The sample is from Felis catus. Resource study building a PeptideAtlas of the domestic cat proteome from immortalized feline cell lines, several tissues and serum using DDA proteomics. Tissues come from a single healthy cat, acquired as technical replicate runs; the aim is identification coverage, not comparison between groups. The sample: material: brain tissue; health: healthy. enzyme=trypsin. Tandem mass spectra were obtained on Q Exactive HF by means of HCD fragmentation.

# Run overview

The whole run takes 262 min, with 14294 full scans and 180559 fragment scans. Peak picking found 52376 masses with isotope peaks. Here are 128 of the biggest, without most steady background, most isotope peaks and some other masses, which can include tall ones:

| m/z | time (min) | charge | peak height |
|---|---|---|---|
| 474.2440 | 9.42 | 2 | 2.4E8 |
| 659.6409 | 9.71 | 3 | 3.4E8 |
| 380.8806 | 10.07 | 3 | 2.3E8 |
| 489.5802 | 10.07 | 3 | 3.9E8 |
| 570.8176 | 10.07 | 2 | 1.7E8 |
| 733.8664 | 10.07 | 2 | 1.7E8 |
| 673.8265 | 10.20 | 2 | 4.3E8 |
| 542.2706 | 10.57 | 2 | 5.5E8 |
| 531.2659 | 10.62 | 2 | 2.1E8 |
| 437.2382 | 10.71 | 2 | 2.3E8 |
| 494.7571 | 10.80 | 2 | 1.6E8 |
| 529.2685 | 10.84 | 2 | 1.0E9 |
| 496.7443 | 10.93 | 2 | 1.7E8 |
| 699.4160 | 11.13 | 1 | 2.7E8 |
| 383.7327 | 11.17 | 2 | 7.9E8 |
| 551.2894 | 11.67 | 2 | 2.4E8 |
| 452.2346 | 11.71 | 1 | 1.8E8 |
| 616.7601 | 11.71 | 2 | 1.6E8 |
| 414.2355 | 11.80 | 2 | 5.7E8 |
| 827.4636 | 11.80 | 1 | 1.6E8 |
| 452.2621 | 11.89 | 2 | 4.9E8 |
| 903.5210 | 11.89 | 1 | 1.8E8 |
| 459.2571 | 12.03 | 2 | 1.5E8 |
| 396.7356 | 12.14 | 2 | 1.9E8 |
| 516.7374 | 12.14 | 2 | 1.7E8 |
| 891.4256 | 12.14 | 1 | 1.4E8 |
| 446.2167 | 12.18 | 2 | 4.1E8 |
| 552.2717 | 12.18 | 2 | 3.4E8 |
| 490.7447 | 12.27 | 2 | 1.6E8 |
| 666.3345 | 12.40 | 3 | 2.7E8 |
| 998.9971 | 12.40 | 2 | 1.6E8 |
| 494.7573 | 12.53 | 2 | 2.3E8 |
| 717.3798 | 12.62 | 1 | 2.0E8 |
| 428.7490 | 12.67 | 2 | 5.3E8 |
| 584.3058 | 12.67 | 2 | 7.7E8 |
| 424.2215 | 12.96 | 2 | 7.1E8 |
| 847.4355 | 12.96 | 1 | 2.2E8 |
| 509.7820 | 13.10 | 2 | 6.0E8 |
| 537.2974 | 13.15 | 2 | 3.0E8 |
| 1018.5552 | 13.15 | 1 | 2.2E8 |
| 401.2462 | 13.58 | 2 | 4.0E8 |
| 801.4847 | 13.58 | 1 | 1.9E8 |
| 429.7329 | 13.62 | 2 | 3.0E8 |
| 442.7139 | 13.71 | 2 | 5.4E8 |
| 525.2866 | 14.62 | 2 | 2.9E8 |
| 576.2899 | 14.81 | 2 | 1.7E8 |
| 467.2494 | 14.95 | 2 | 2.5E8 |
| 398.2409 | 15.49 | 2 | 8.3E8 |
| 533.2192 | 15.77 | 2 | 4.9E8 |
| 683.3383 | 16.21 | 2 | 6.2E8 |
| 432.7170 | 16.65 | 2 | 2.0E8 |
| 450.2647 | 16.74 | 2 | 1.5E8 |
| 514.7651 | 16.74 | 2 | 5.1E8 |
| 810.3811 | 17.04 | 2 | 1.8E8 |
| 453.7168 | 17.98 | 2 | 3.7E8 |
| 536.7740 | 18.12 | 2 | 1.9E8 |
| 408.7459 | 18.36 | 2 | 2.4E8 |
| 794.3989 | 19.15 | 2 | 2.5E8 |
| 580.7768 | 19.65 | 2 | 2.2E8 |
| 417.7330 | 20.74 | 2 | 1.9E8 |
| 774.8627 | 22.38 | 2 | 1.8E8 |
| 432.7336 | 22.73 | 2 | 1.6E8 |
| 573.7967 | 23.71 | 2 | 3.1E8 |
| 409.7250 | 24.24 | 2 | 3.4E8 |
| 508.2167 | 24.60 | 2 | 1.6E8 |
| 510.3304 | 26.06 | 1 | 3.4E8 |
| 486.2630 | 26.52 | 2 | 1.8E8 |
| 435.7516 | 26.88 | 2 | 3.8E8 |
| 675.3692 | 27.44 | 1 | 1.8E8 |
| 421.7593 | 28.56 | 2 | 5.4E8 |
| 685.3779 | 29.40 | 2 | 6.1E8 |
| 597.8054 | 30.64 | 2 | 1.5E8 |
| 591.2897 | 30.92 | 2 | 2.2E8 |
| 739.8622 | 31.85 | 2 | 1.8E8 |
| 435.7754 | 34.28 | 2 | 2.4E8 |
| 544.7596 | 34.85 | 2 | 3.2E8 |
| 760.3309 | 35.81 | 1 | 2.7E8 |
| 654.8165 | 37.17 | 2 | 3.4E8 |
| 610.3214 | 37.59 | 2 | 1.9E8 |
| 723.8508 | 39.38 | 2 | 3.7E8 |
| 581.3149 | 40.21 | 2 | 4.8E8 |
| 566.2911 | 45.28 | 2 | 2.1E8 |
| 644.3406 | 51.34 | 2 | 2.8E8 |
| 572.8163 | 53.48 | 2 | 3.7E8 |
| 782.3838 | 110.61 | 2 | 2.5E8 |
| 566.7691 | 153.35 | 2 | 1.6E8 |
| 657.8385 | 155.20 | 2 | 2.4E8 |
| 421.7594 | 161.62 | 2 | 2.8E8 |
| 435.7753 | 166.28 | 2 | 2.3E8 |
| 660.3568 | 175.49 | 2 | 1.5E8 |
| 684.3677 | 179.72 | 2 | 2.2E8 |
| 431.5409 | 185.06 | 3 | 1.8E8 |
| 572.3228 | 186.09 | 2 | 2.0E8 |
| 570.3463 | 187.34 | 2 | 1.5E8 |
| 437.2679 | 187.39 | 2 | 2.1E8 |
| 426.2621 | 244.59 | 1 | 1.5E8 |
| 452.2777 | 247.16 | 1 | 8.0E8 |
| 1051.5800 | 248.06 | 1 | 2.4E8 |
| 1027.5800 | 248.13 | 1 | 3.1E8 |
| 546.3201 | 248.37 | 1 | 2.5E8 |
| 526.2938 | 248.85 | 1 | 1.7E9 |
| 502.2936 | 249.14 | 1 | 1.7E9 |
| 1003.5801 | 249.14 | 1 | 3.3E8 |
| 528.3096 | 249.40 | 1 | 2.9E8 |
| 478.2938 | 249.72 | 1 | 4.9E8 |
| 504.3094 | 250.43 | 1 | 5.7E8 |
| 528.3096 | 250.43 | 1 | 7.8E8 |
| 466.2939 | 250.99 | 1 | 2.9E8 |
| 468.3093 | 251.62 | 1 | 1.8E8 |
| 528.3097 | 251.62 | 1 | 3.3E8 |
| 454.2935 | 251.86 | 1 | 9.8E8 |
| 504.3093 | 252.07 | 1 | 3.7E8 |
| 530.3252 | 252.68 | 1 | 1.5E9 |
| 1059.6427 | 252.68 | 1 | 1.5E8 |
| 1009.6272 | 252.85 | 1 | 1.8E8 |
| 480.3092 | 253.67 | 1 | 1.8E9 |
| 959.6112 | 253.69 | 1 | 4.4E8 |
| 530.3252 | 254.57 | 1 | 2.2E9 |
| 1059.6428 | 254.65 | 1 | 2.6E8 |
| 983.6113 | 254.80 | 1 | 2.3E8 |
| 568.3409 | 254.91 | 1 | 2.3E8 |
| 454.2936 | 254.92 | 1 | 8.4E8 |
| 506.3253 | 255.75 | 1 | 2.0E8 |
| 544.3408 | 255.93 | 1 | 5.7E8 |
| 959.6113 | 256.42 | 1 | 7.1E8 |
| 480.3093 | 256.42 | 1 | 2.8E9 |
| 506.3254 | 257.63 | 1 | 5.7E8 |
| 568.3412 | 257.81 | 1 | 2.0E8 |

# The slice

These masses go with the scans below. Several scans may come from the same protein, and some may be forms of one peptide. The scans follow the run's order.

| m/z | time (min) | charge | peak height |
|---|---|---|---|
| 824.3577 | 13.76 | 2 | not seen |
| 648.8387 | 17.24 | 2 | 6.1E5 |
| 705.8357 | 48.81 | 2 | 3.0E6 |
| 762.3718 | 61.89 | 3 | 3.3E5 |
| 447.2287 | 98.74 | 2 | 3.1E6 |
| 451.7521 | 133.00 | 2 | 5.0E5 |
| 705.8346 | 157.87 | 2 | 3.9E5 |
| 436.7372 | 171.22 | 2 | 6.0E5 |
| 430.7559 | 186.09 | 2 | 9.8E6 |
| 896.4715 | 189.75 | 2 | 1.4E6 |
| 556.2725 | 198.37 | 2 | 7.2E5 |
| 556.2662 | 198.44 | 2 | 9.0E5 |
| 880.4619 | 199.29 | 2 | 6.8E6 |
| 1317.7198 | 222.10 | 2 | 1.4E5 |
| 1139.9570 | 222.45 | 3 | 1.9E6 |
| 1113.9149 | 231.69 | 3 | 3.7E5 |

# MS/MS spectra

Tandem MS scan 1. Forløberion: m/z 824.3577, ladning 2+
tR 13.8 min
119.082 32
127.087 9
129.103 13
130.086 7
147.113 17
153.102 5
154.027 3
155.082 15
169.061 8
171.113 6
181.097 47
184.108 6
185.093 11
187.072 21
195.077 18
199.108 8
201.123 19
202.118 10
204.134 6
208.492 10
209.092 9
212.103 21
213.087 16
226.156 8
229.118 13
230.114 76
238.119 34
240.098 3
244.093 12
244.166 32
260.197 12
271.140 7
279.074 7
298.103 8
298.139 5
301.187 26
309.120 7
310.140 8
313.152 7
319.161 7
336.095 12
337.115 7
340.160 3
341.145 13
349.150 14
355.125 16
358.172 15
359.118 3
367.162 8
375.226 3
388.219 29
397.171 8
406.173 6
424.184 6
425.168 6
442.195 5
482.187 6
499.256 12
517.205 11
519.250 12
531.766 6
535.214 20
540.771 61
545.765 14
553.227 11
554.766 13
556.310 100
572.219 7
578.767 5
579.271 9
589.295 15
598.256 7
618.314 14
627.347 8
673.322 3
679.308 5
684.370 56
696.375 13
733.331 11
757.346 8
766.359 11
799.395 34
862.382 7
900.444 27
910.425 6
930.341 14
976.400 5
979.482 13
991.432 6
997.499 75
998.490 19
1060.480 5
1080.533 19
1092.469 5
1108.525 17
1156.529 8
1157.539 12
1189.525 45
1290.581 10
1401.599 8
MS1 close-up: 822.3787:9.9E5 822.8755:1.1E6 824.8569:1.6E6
Best candidate: TQQTPTEEDNEDLK
Conf.: high, 90%
Protein: SOGA coiled-coil domain-containing protein (MTCL3, A0ABI7XHH6)
Ions assigned: 129.103: y1-H2O; 130.086: y1-NH3; 147.113: y1; 202.118: a2; 212.103: b2-H2O; 213.087: b2-NH3; 230.114: b2; 260.197: y2; 340.160: b3-H2O; 341.145: b3-NH3; 358.172: b3; 359.118: int EDN; 375.226: y3; 442.195: b4-NH3; 572.219: int PTEED; 618.314: y5; 733.331: y6; 862.382: y7; 991.432: y8; 1092.469: y9; 1189.525: y10; 1290.581: y11; 1401.599: y12-NH3

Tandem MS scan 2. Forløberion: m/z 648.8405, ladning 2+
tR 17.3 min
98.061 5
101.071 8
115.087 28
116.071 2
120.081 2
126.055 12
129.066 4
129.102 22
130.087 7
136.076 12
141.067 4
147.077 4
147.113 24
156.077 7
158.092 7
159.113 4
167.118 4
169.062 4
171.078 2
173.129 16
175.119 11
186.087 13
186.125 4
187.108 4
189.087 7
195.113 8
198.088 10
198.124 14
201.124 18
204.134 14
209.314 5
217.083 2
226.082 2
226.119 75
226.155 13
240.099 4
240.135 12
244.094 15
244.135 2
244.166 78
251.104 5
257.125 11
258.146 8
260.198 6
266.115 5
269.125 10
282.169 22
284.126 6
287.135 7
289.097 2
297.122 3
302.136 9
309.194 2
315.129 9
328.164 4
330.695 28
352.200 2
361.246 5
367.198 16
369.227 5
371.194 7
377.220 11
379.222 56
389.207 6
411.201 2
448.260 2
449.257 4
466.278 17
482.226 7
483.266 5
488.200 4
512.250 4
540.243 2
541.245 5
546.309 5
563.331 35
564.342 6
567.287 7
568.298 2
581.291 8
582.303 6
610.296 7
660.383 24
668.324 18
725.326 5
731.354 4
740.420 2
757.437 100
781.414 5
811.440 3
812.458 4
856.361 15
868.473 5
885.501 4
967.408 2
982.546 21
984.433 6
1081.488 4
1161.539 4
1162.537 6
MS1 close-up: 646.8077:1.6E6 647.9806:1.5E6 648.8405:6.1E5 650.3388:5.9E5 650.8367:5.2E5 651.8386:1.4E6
Best candidate: EGGAPQPPPPPPR
Conf.: very high, 99%
Protein: SOGA coiled-coil domain-containing protein (MTCL3, A0ABI7XHH6)
Ions assigned: 101.071: imm(Q); 158.092: y1-NH3; 169.062: b2-H2O; 175.119: y1; 186.087: int GGA; 226.082: b3-H2O; 226.119: int GAP; 244.094: b3; 287.135: a4; 297.122: b4-H2O; 315.129: b4; 330.695: y6(2+); 352.200: y3-NH3; 369.227: y3; 379.222: y7(2+); 466.278: y4; 483.266: y9-NH3(2+); 512.250: a6; 540.243: b6; 546.309: y5-NH3; 563.331: y5; 660.383: y6; 757.437: y7; 868.473: y8-NH3; 885.501: y8; 982.546: y9

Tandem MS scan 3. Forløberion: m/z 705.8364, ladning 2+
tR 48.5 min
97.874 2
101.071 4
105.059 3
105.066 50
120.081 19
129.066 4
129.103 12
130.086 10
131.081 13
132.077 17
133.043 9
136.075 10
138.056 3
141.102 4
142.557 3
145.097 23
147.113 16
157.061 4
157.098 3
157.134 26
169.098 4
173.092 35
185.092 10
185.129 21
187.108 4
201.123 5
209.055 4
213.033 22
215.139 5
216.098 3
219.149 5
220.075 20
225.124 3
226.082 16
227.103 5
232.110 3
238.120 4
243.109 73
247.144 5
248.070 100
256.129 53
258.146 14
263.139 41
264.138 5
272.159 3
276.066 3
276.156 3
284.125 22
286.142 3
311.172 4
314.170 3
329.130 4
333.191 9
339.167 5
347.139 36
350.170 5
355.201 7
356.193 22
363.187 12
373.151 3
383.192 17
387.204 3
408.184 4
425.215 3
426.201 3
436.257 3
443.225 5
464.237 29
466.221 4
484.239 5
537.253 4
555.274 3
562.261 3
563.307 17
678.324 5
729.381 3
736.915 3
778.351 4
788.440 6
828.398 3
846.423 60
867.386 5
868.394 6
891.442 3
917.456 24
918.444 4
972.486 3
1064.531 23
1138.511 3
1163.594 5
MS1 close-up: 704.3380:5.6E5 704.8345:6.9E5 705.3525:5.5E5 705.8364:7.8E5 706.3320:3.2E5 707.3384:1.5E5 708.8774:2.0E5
Best candidate: SC(cam)VFAPADVTSEK
Conf.: very high, 99%
Protein: Ketoreductase domain-containing protein (HSD17B10, A0ABI7W894)
Ions assigned: 120.081: imm(F); 129.103: y1-H2O; 130.086: y1-NH3; 133.043: imm(C(cam)); 147.113: y1; 220.075: a2; 248.070: b2; 258.146: y2-H2O; 276.156: y2; 284.125: int PAD; 286.142: int ADV; 329.130: b3-H2O; 347.139: b3; 363.187: y3; 383.192: int PADV; 387.204: int FAPA; 464.237: y4; 484.239: int PADVT; 563.307: y5; 678.324: y6; 846.423: y8; 917.456: y9; 1064.531: y10; 1163.594: y11

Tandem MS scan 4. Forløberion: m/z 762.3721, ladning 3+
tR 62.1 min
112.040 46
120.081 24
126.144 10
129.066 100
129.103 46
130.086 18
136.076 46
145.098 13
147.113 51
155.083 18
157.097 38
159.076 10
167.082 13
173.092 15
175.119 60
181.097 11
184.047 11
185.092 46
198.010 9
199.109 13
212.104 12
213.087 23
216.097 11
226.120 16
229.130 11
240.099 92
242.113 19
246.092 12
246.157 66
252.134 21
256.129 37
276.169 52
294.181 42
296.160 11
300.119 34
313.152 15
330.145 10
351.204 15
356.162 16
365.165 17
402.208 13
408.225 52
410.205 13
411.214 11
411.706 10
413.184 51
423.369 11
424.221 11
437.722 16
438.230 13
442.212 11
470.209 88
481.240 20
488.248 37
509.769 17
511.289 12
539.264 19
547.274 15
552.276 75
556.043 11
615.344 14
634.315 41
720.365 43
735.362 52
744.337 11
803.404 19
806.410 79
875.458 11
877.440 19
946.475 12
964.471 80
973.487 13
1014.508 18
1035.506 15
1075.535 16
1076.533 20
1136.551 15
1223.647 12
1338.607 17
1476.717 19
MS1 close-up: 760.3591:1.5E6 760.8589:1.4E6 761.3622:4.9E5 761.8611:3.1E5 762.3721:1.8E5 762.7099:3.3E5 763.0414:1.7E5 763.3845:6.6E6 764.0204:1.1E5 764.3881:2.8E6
Best candidate: (ac)-SQPPTGGAAPATATASAATSATEAR
Conf.: very high, 99%
Protein: SOGA coiled-coil domain-containing protein (MTCL3, A0ABI7XHH6)
Ions assigned: 175.119: y1; 216.097: int TGG; 229.130: y2-NH3; 240.099: b2-H2O; 246.157: y2; 256.129: int PTG; 296.160: int PPT; 313.152: int PTGG; 410.205: int PPTGG; 424.221: int QPPT; 481.240: int PPTGGA; 547.274: y5; 634.315: y6; 735.362: y7; 806.410: y8; 877.440: y9; 946.475: y10-H2O; 964.471: y10; 1014.508: y23(2+); 1035.506: y11; 1136.551: y12; 1476.717: y16

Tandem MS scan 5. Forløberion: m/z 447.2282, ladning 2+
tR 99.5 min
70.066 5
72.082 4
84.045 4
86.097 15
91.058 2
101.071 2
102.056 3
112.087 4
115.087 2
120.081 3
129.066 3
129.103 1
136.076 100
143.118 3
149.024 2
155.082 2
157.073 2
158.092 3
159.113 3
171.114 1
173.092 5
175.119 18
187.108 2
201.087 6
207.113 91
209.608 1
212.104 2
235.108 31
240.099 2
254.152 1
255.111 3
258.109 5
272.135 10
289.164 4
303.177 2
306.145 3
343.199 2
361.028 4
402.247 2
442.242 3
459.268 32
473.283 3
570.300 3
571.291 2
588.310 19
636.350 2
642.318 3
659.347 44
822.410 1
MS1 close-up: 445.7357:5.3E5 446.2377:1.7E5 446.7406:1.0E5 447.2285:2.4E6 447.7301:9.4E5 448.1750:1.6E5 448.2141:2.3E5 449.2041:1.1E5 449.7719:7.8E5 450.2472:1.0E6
Best candidate: AYAEGINR
Conf.: very high, 99%
Protein: Citrate synthase (CS, A0ABI7ZYG6)
Ions assigned: 84.045: imm(E-H2O); 86.097: imm(L/I); 102.056: imm(E); 112.087: imm(R-NH3); 136.076: imm(Y); 143.118: int GI-CO; 158.092: y1-NH3; 171.114: int GI; 173.092: int AE-CO; 175.119: y1; 201.087: int AE; 207.113: a2; 235.108: b2; 240.099: int AEG-H2O; 258.109: int AEG; 272.135: y2-NH3; 289.164: y2; 306.145: b3; 402.247: y3; 442.242: y4-NH3; 459.268: y4; 570.300: y5-H2O; 588.310: y5; 642.318: y6-NH3; 659.347: y6; 822.410: y7

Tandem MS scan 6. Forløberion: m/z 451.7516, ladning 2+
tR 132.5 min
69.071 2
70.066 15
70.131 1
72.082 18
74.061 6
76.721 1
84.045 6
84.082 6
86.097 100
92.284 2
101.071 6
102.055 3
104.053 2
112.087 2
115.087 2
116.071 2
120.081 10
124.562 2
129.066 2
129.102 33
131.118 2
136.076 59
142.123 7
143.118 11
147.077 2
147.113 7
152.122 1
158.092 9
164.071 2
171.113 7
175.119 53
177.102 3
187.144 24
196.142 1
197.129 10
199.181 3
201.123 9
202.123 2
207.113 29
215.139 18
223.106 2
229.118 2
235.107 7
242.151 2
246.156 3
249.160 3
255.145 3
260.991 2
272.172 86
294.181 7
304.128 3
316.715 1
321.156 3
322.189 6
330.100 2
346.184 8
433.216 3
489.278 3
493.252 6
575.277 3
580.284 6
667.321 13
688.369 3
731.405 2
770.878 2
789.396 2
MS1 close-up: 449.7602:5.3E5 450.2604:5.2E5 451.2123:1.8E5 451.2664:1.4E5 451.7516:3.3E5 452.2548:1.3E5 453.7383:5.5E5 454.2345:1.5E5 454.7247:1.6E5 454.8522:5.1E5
Best candidate: ITLTSDPR
Conf.: low, 50%
Protein: Ubiquitin-fold modifier 1 (RAB31, A0ABI7ZQ74), if the peptide is right
Ions assigned: 70.066: imm(P); 74.061: imm(T); 86.097: imm(L/I); 112.087: imm(R-NH3); 158.092: y1-NH3; 175.119: y1; 187.144: a2; 197.129: b2-H2O; 215.139: b2; 255.145: y2-NH3; 272.172: y2; 575.277: y5; 688.369: y6

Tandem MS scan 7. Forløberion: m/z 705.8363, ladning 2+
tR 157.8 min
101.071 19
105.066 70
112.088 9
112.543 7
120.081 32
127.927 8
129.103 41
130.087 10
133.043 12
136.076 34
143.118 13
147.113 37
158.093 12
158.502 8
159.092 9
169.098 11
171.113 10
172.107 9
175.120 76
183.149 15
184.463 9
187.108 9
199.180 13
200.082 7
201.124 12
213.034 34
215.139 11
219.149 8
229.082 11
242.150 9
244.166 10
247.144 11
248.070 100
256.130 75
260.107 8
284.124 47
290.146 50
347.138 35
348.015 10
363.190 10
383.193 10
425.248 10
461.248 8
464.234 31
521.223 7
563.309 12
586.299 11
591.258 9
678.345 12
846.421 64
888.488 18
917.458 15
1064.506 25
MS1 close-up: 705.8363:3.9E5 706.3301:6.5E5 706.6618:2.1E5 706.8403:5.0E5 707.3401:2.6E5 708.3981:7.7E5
Same precursor as scan 3, but 109 min later. Recurring here: scan 3's b2, b3, y1, y3, y4, y5, y8 and y9.
Best candidate: SC(cam)VFAPADVTSEK
Conf.: very high, 99%
Protein: Ketoreductase domain-containing protein (HSD17B10, A0ABI7W894)
Ions assigned: 120.081: imm(F); 129.103: y1-H2O; 130.087: y1-NH3; 133.043: imm(C(cam)); 147.113: y1; 248.070: b2; 284.124: int PAD; 347.138: b3; 363.190: y3; 383.193: int PADV; 464.234: y4; 563.309: y5; 846.421: y8; 917.458: y9

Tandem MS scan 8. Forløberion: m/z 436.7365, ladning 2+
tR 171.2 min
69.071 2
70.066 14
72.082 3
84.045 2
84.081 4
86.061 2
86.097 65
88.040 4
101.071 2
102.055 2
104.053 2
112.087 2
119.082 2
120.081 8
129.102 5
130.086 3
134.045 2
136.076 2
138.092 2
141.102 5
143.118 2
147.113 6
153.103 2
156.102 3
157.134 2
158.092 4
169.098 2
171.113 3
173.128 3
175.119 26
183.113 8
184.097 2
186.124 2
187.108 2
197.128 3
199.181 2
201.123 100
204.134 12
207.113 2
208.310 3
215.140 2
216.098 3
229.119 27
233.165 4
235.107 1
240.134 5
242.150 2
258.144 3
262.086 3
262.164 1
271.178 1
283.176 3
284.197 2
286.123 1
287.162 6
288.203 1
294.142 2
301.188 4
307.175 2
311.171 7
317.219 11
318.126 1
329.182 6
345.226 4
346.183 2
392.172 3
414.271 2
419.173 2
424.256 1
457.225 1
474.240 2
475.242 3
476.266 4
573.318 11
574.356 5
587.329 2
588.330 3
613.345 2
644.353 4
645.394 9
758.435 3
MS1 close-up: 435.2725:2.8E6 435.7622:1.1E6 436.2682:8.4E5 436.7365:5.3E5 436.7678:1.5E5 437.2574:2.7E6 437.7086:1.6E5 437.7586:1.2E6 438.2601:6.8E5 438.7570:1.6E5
Best candidate: DLAPMGIR
Conf.: very high, 99%
Protein: Ketoreductase domain-containing protein (HSD17B10, A0ABI7W894)
Ions assigned: 70.066: imm(P); 86.097: imm(L/I); 88.040: a1; 104.053: imm(M); 112.087: imm(R-NH3); 141.102: int AP-CO; 143.118: int GI-CO; 158.092: y1-NH3; 169.098: int AP; 171.113: int GI; 175.119: y1; 201.123: a2; 229.119: b2; 271.178: y2-NH3; 286.123: int PMG; 287.162: y5(2+); 288.203: y2; 345.226: y3; 476.266: y4; 573.318: y5; 644.353: y6

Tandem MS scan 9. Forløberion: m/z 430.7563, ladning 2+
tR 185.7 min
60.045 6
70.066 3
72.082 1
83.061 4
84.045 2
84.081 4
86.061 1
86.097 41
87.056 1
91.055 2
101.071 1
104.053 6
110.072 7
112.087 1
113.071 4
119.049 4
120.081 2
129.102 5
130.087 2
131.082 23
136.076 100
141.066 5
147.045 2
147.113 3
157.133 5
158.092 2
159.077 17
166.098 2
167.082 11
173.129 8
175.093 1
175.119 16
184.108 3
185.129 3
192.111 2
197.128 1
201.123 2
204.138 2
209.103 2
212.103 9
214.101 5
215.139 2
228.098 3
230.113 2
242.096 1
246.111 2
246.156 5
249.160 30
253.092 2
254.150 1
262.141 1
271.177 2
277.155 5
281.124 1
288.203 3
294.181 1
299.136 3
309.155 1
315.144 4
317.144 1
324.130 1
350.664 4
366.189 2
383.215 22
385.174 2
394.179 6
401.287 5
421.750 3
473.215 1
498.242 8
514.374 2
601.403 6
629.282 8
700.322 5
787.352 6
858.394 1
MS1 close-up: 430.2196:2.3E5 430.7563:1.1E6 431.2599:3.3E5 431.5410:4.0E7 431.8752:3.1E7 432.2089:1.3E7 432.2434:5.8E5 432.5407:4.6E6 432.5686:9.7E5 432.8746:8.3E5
Best candidate: QMSLLLR
Conf.: moderate, 80%
Protein: ATP synthase subunit alpha (ATP5F1A, A0ABI7YD11), if the peptide is right
Ions assigned: 60.045: imm(S); 84.045: imm(Q-NH3); 86.097: imm(L/I); 101.071: a1; 104.053: imm(M); 112.087: imm(R-NH3); 158.092: y1-NH3; 175.119: y1; 242.096: b2-H2O; 271.177: y2-NH3; 288.203: y2; 401.287: y3; 421.750: prec-H2O(2+); 514.374: y4; 601.403: y5
Probably mixed in: YLASASAMDHAR [z=3] - 246.156: y2; 277.155: b2; 383.215: y3; 498.242: y4; 629.282: y5; 700.322: y6; 787.352: y7; 858.394: y8

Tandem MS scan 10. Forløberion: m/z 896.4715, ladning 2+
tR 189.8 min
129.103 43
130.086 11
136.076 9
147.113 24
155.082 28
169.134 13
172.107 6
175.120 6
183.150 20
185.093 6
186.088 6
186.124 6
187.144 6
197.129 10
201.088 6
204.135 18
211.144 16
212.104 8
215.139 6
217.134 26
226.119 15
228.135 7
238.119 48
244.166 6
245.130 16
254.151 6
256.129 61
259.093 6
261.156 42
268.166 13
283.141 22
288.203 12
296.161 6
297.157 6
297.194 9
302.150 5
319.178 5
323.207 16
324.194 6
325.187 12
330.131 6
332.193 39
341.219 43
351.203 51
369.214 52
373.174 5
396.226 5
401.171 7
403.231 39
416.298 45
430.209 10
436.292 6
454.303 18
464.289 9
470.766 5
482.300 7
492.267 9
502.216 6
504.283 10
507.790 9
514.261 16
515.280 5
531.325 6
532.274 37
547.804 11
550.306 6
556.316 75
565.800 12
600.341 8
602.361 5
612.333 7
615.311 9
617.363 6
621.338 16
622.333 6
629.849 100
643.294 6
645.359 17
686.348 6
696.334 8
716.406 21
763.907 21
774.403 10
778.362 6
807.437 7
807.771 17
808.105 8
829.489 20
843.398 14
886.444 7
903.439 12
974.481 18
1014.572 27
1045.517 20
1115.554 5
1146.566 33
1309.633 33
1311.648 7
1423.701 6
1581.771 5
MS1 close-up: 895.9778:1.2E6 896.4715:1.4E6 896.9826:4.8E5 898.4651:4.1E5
Best candidate: no confident match

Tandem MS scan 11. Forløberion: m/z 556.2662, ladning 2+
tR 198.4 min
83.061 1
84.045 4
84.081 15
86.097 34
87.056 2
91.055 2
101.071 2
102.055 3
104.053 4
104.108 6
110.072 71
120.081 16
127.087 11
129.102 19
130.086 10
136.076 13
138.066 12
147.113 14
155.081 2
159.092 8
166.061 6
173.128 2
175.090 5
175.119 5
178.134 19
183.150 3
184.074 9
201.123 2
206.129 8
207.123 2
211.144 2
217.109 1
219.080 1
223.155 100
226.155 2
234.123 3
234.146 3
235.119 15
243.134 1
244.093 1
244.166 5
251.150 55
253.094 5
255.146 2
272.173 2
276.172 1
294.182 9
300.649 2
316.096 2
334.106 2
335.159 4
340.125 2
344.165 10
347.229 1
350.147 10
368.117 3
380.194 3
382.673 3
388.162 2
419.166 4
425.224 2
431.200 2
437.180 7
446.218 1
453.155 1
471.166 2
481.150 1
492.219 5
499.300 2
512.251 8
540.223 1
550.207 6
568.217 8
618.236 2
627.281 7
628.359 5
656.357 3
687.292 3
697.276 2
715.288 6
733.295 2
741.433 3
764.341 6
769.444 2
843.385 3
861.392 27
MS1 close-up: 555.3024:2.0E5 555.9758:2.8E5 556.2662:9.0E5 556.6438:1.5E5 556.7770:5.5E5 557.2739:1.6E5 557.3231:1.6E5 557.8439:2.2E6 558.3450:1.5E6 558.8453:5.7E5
Best candidate: HLPHDSMFK
Conf.: very high, 99%
Protein: Citrate synthase (CS, A0ABI7ZYG6)
Ions assigned: 84.081: imm(K-NH3); 86.097: imm(L/I); 104.053: imm(M); 110.072: imm(H); 120.081: imm(F); 129.102: y1-H2O; 130.086: y1-NH3; 147.113: y1; 183.150: int LP-CO; 207.123: int PH-CO; 211.144: int LP; 219.080: int SM; 223.155: a2; 235.119: int PH; 243.134: b4(2+); 251.150: b2; 253.094: int HD; 276.172: y2-H2O; 294.182: y2; 300.649: b5(2+); 316.096: int DSM-H2O; 334.106: int DSM; 335.159: b6-H2O(2+); 340.125: int HDS; 344.165: b6(2+); 350.147: int PHD; 382.673: y6(2+); 425.224: y3; 431.200: y7(2+); 437.180: int PHDS; 471.166: int HDSM; 512.251: y4; 568.217: int PHDSM; 627.281: y5; 715.288: int PHDSMF; 764.341: y6; 843.385: y7-H2O; 861.392: y7

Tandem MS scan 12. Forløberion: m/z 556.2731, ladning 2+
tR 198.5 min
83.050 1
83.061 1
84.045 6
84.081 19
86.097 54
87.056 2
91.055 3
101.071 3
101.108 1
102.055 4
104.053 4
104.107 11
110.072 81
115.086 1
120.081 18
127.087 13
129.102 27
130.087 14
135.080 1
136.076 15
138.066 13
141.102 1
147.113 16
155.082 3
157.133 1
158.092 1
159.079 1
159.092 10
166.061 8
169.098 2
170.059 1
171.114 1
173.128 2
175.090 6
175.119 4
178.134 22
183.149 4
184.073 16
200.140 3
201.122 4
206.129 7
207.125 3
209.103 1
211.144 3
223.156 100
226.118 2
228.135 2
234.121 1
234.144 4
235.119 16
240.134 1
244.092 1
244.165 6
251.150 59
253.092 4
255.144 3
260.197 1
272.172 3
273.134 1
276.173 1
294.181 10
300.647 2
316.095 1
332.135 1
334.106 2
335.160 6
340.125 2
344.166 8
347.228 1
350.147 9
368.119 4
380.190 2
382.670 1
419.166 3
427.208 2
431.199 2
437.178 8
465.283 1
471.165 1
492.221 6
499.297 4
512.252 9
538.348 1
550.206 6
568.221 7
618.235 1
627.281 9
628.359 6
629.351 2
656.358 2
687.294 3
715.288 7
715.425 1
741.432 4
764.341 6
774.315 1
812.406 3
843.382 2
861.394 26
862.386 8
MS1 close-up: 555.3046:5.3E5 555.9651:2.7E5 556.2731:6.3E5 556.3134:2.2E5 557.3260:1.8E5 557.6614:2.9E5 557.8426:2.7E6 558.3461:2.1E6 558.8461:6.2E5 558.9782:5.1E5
Same precursor as scan 11 and at about the same time. The peaks in common include that scan's y1, y2, y4, y5, y6, y6(2+), y7 and y7(2+).
Best candidate: HLPHDSMFK
Conf.: very high, 99%
Protein: Citrate synthase (CS, A0ABI7ZYG6)
Ions assigned: 84.081: imm(K-NH3); 86.097: imm(L/I); 101.108: imm(K); 104.053: imm(M); 110.072: imm(H); 120.081: imm(F); 129.102: y1-H2O; 130.087: y1-NH3; 147.113: y1; 183.149: int LP-CO; 207.125: int PH-CO; 211.144: int LP; 223.156: a2; 235.119: int PH; 251.150: b2; 253.092: int HD; 276.173: y2-H2O; 294.181: y2; 300.647: b5(2+); 316.095: int DSM-H2O; 334.106: int DSM; 335.160: b6-H2O(2+); 340.125: int HDS; 344.166: b6(2+); 350.147: int PHD; 382.670: y6(2+); 431.199: y7(2+); 437.178: int PHDS; 471.165: int HDSM; 512.252: y4; 568.221: int PHDSM; 627.281: y5; 715.288: int PHDSMF; 764.341: y6; 843.382: y7-H2O; 861.394: y7

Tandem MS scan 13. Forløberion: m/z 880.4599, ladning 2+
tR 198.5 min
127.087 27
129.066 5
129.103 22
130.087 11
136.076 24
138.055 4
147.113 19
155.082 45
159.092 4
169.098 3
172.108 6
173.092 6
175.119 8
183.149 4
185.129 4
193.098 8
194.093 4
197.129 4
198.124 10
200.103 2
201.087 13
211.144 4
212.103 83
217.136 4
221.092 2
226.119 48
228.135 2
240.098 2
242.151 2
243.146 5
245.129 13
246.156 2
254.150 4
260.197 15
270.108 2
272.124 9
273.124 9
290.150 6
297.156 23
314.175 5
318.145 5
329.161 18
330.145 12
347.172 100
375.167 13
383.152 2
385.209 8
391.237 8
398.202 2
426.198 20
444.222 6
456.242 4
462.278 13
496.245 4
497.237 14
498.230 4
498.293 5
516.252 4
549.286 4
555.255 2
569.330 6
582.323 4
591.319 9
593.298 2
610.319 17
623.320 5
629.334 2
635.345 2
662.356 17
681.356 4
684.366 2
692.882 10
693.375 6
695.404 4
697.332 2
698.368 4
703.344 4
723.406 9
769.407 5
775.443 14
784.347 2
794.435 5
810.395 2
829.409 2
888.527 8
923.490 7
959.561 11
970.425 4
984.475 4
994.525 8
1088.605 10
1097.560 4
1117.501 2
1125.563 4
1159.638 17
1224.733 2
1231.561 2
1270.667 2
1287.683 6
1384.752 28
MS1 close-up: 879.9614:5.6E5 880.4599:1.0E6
Best candidate: unknown

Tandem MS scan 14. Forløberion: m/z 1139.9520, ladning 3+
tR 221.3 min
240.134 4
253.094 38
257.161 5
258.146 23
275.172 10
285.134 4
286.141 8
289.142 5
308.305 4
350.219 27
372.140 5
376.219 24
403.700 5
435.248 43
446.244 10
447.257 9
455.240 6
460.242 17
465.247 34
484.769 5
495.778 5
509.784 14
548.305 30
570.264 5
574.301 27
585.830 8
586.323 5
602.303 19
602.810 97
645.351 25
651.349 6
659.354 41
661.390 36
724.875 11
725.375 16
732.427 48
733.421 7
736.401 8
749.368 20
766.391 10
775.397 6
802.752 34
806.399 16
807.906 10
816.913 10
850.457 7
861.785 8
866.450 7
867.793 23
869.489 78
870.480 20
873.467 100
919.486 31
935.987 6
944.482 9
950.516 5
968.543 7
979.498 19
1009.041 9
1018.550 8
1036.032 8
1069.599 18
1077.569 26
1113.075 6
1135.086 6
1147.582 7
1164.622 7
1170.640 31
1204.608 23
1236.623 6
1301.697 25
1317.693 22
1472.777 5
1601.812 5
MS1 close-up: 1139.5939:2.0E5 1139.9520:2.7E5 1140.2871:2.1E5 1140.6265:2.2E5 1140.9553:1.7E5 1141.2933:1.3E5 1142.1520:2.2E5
Best candidate: VIHDHFGIVEGLMTTVHAITATQK(ac)TVDGP(ox)SGK
Conf.: low, 60%
Close rivals: VIHDHFGIVEGLM(ox)TTVHAITATQKTVDGPSGK(ac) [very low, 5%]
Protein: Glyceraldehyde-3-phosphate dehydrogenase (GAPDH, Q9N2D5), if the peptide is right
Ions assigned (top candidate): 286.141: int VEG; 350.219: b3; 403.700: b7(2+); 455.240: int HFGI; 460.242: b8(2+); 465.247: b4; 509.784: b9(2+); 574.301: b10(2+); 602.303: b5; 602.810: b11(2+); 659.354: b12(2+); 724.875: b13(2+); 725.375: b13(2+) iso1; 749.368: b6; 766.391: y15(2+); 775.397: b14(2+); 806.399: b7; 816.913: b15-H2O(2+); 866.450: b16-H2O(2+); 919.486: b8; 979.498: b18(2+); 1018.550: b9; 1036.032: b19(2+); 1077.569: b20-H2O(2+); 1113.075: b21-H2O(2+); 1147.582: b10; 1204.608: b11; 1236.623: b23(2+); 1317.693: b12

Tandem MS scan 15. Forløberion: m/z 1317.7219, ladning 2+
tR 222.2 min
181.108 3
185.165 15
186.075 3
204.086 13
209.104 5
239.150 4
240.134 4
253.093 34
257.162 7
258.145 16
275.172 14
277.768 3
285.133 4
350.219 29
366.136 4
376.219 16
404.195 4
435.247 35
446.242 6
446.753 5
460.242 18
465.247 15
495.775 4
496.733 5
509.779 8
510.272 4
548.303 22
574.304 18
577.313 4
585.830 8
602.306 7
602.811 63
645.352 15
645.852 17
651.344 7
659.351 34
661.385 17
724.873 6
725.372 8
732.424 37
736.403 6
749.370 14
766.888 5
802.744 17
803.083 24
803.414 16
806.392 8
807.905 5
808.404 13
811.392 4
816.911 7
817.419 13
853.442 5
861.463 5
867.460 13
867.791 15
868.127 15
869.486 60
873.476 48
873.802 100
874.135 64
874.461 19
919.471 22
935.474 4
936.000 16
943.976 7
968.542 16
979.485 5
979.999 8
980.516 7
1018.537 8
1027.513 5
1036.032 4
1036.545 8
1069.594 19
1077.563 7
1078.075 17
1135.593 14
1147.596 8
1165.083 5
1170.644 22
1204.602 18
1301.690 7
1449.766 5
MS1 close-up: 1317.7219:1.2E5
Best candidate: VIHDHFGIVEGLM(ox)TTVHAITATQK
Conf.: high, 90%
Protein: Glyceraldehyde-3-phosphate dehydrogenase (GAPDH, Q9N2D5)
Ions assigned: 185.165: a2; 257.162: y2-H2O; 258.145: y2-NH3; 275.172: y2; 350.219: b3; 376.219: y3; 465.247: b4; 548.303: y5; 602.306: b5; 659.351: b12(2+); 661.385: y6; 732.424: y7; 749.370: b6; 806.392: b7; 869.486: y8; 874.461: b16-H2O(2+); 919.471: b8; 968.542: y9; 1018.537: b9; 1069.594: y10; 1147.596: b10; 1170.644: y11; 1204.602: b11

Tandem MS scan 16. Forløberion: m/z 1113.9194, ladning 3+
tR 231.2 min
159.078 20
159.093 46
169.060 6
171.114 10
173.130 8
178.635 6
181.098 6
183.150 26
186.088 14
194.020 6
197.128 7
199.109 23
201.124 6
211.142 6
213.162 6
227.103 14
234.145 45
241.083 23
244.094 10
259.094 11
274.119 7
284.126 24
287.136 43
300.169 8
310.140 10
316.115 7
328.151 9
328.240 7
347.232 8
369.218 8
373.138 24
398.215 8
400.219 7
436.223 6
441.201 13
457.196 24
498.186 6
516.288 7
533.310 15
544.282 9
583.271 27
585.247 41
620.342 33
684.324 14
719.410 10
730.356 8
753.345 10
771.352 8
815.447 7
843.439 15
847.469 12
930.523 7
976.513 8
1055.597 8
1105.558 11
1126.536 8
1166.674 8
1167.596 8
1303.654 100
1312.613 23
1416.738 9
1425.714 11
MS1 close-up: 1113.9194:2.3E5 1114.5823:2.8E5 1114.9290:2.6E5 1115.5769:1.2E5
Best candidate: GGEEPLPEGLFWLLVTGQIPTEEQVSWLSK
Conf.: very high, 99%
Protein: Citrate synthase (CS, A0ABI7ZYG6)
Ions assigned: 159.078: int TG; 159.093: imm(W); 171.114: int GL; 173.130: int VT-CO; 181.098: int PT-H2O; 186.088: int GQ; 199.109: int PT; 201.124: int VT; 213.162: int LV; 227.103: int EP; 234.145: y2; 241.083: int EE-H2O; 244.094: b3; 259.094: int EE; 274.119: int SW; 284.126: int PEG; 287.136: int TGQ; 300.169: int WL; 310.140: int PTE-H2O; 316.115: int GEE; 328.151: int PTE; 347.232: y3; 373.138: b4; 400.219: int TGQI; 457.196: int PTEE; 516.288: y4-NH3; 533.310: y4; 544.282: y9-H2O(2+); 583.271: b6; 620.342: y5; 684.324: int PTEEQV; 719.410: y6; 730.356: int PEGLFW; 847.469: y7; 976.513: y8; 1105.558: y9; 1126.536: b11; 1303.654: y11; 1312.613: b12; 1416.738: y12; 1425.714: b13

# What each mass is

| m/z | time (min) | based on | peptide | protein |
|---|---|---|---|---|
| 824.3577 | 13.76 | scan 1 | TQQTPTEEDNEDLK | MTCL3 |
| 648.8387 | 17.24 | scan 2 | EGGAPQPPPPPPR | MTCL3 |
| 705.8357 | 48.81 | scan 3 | SC(cam)VFAPADVTSEK | HSD17B10 |
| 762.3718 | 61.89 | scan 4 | (ac)-SQPPTGGAAPATATASAATSATEAR | MTCL3 |
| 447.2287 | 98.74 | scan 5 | AYAEGINR | Citrate synthase (A0ABI7ZYG6) |
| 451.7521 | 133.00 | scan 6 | ITLTSDPR (uncertain) | RAB31, if the peptide is right |
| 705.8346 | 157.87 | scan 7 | SC(cam)VFAPADVTSEK | HSD17B10 |
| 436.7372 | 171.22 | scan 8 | DLAPMGIR | HSD17B10 |
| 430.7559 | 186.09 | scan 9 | QMSLLLR (uncertain) | ATP5F1A, if the peptide is right |
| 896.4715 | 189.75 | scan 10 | unlabelled | - |
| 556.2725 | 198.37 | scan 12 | HLPHDSMFK | Citrate synthase (A0ABI7ZYG6) |
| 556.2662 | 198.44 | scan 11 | HLPHDSMFK | Citrate synthase (A0ABI7ZYG6) |
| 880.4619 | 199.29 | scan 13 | unlabelled | - |
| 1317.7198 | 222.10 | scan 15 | VIHDHFGIVEGLM(ox)TTVHAITATQK | GAPDH |
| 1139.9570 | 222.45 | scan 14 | VIHDHFGIVEGLMTTVHAITATQK(ac)TVDGP(ox)SGK (uncertain) | GAPDH, if the peptide is right |
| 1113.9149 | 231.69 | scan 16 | GGEEPLPEGLFWLLVTGQIPTEEQVSWLSK | Citrate synthase (A0ABI7ZYG6) |

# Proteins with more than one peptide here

- Scans 1, 2 and 4: 3 peptides of SOGA coiled-coil domain-containing protein (MTCL3, A0ABI7XHH6). These scans cover residues 2-26, 182-194 and 511-524 of its 945 residues.
- Scans 3, 7 and 8: 2 peptides of Ketoreductase domain-containing protein (HSD17B10, A0ABI7W894). These scans cover residues 57-69 and 185-192 of its 261 residues.
- Scans 5, 11, 12 and 16: 3 peptides of Citrate synthase (CS, A0ABI7ZYG6). These scans cover residues 124-153, 198-205 and 381-389 of its 480 residues.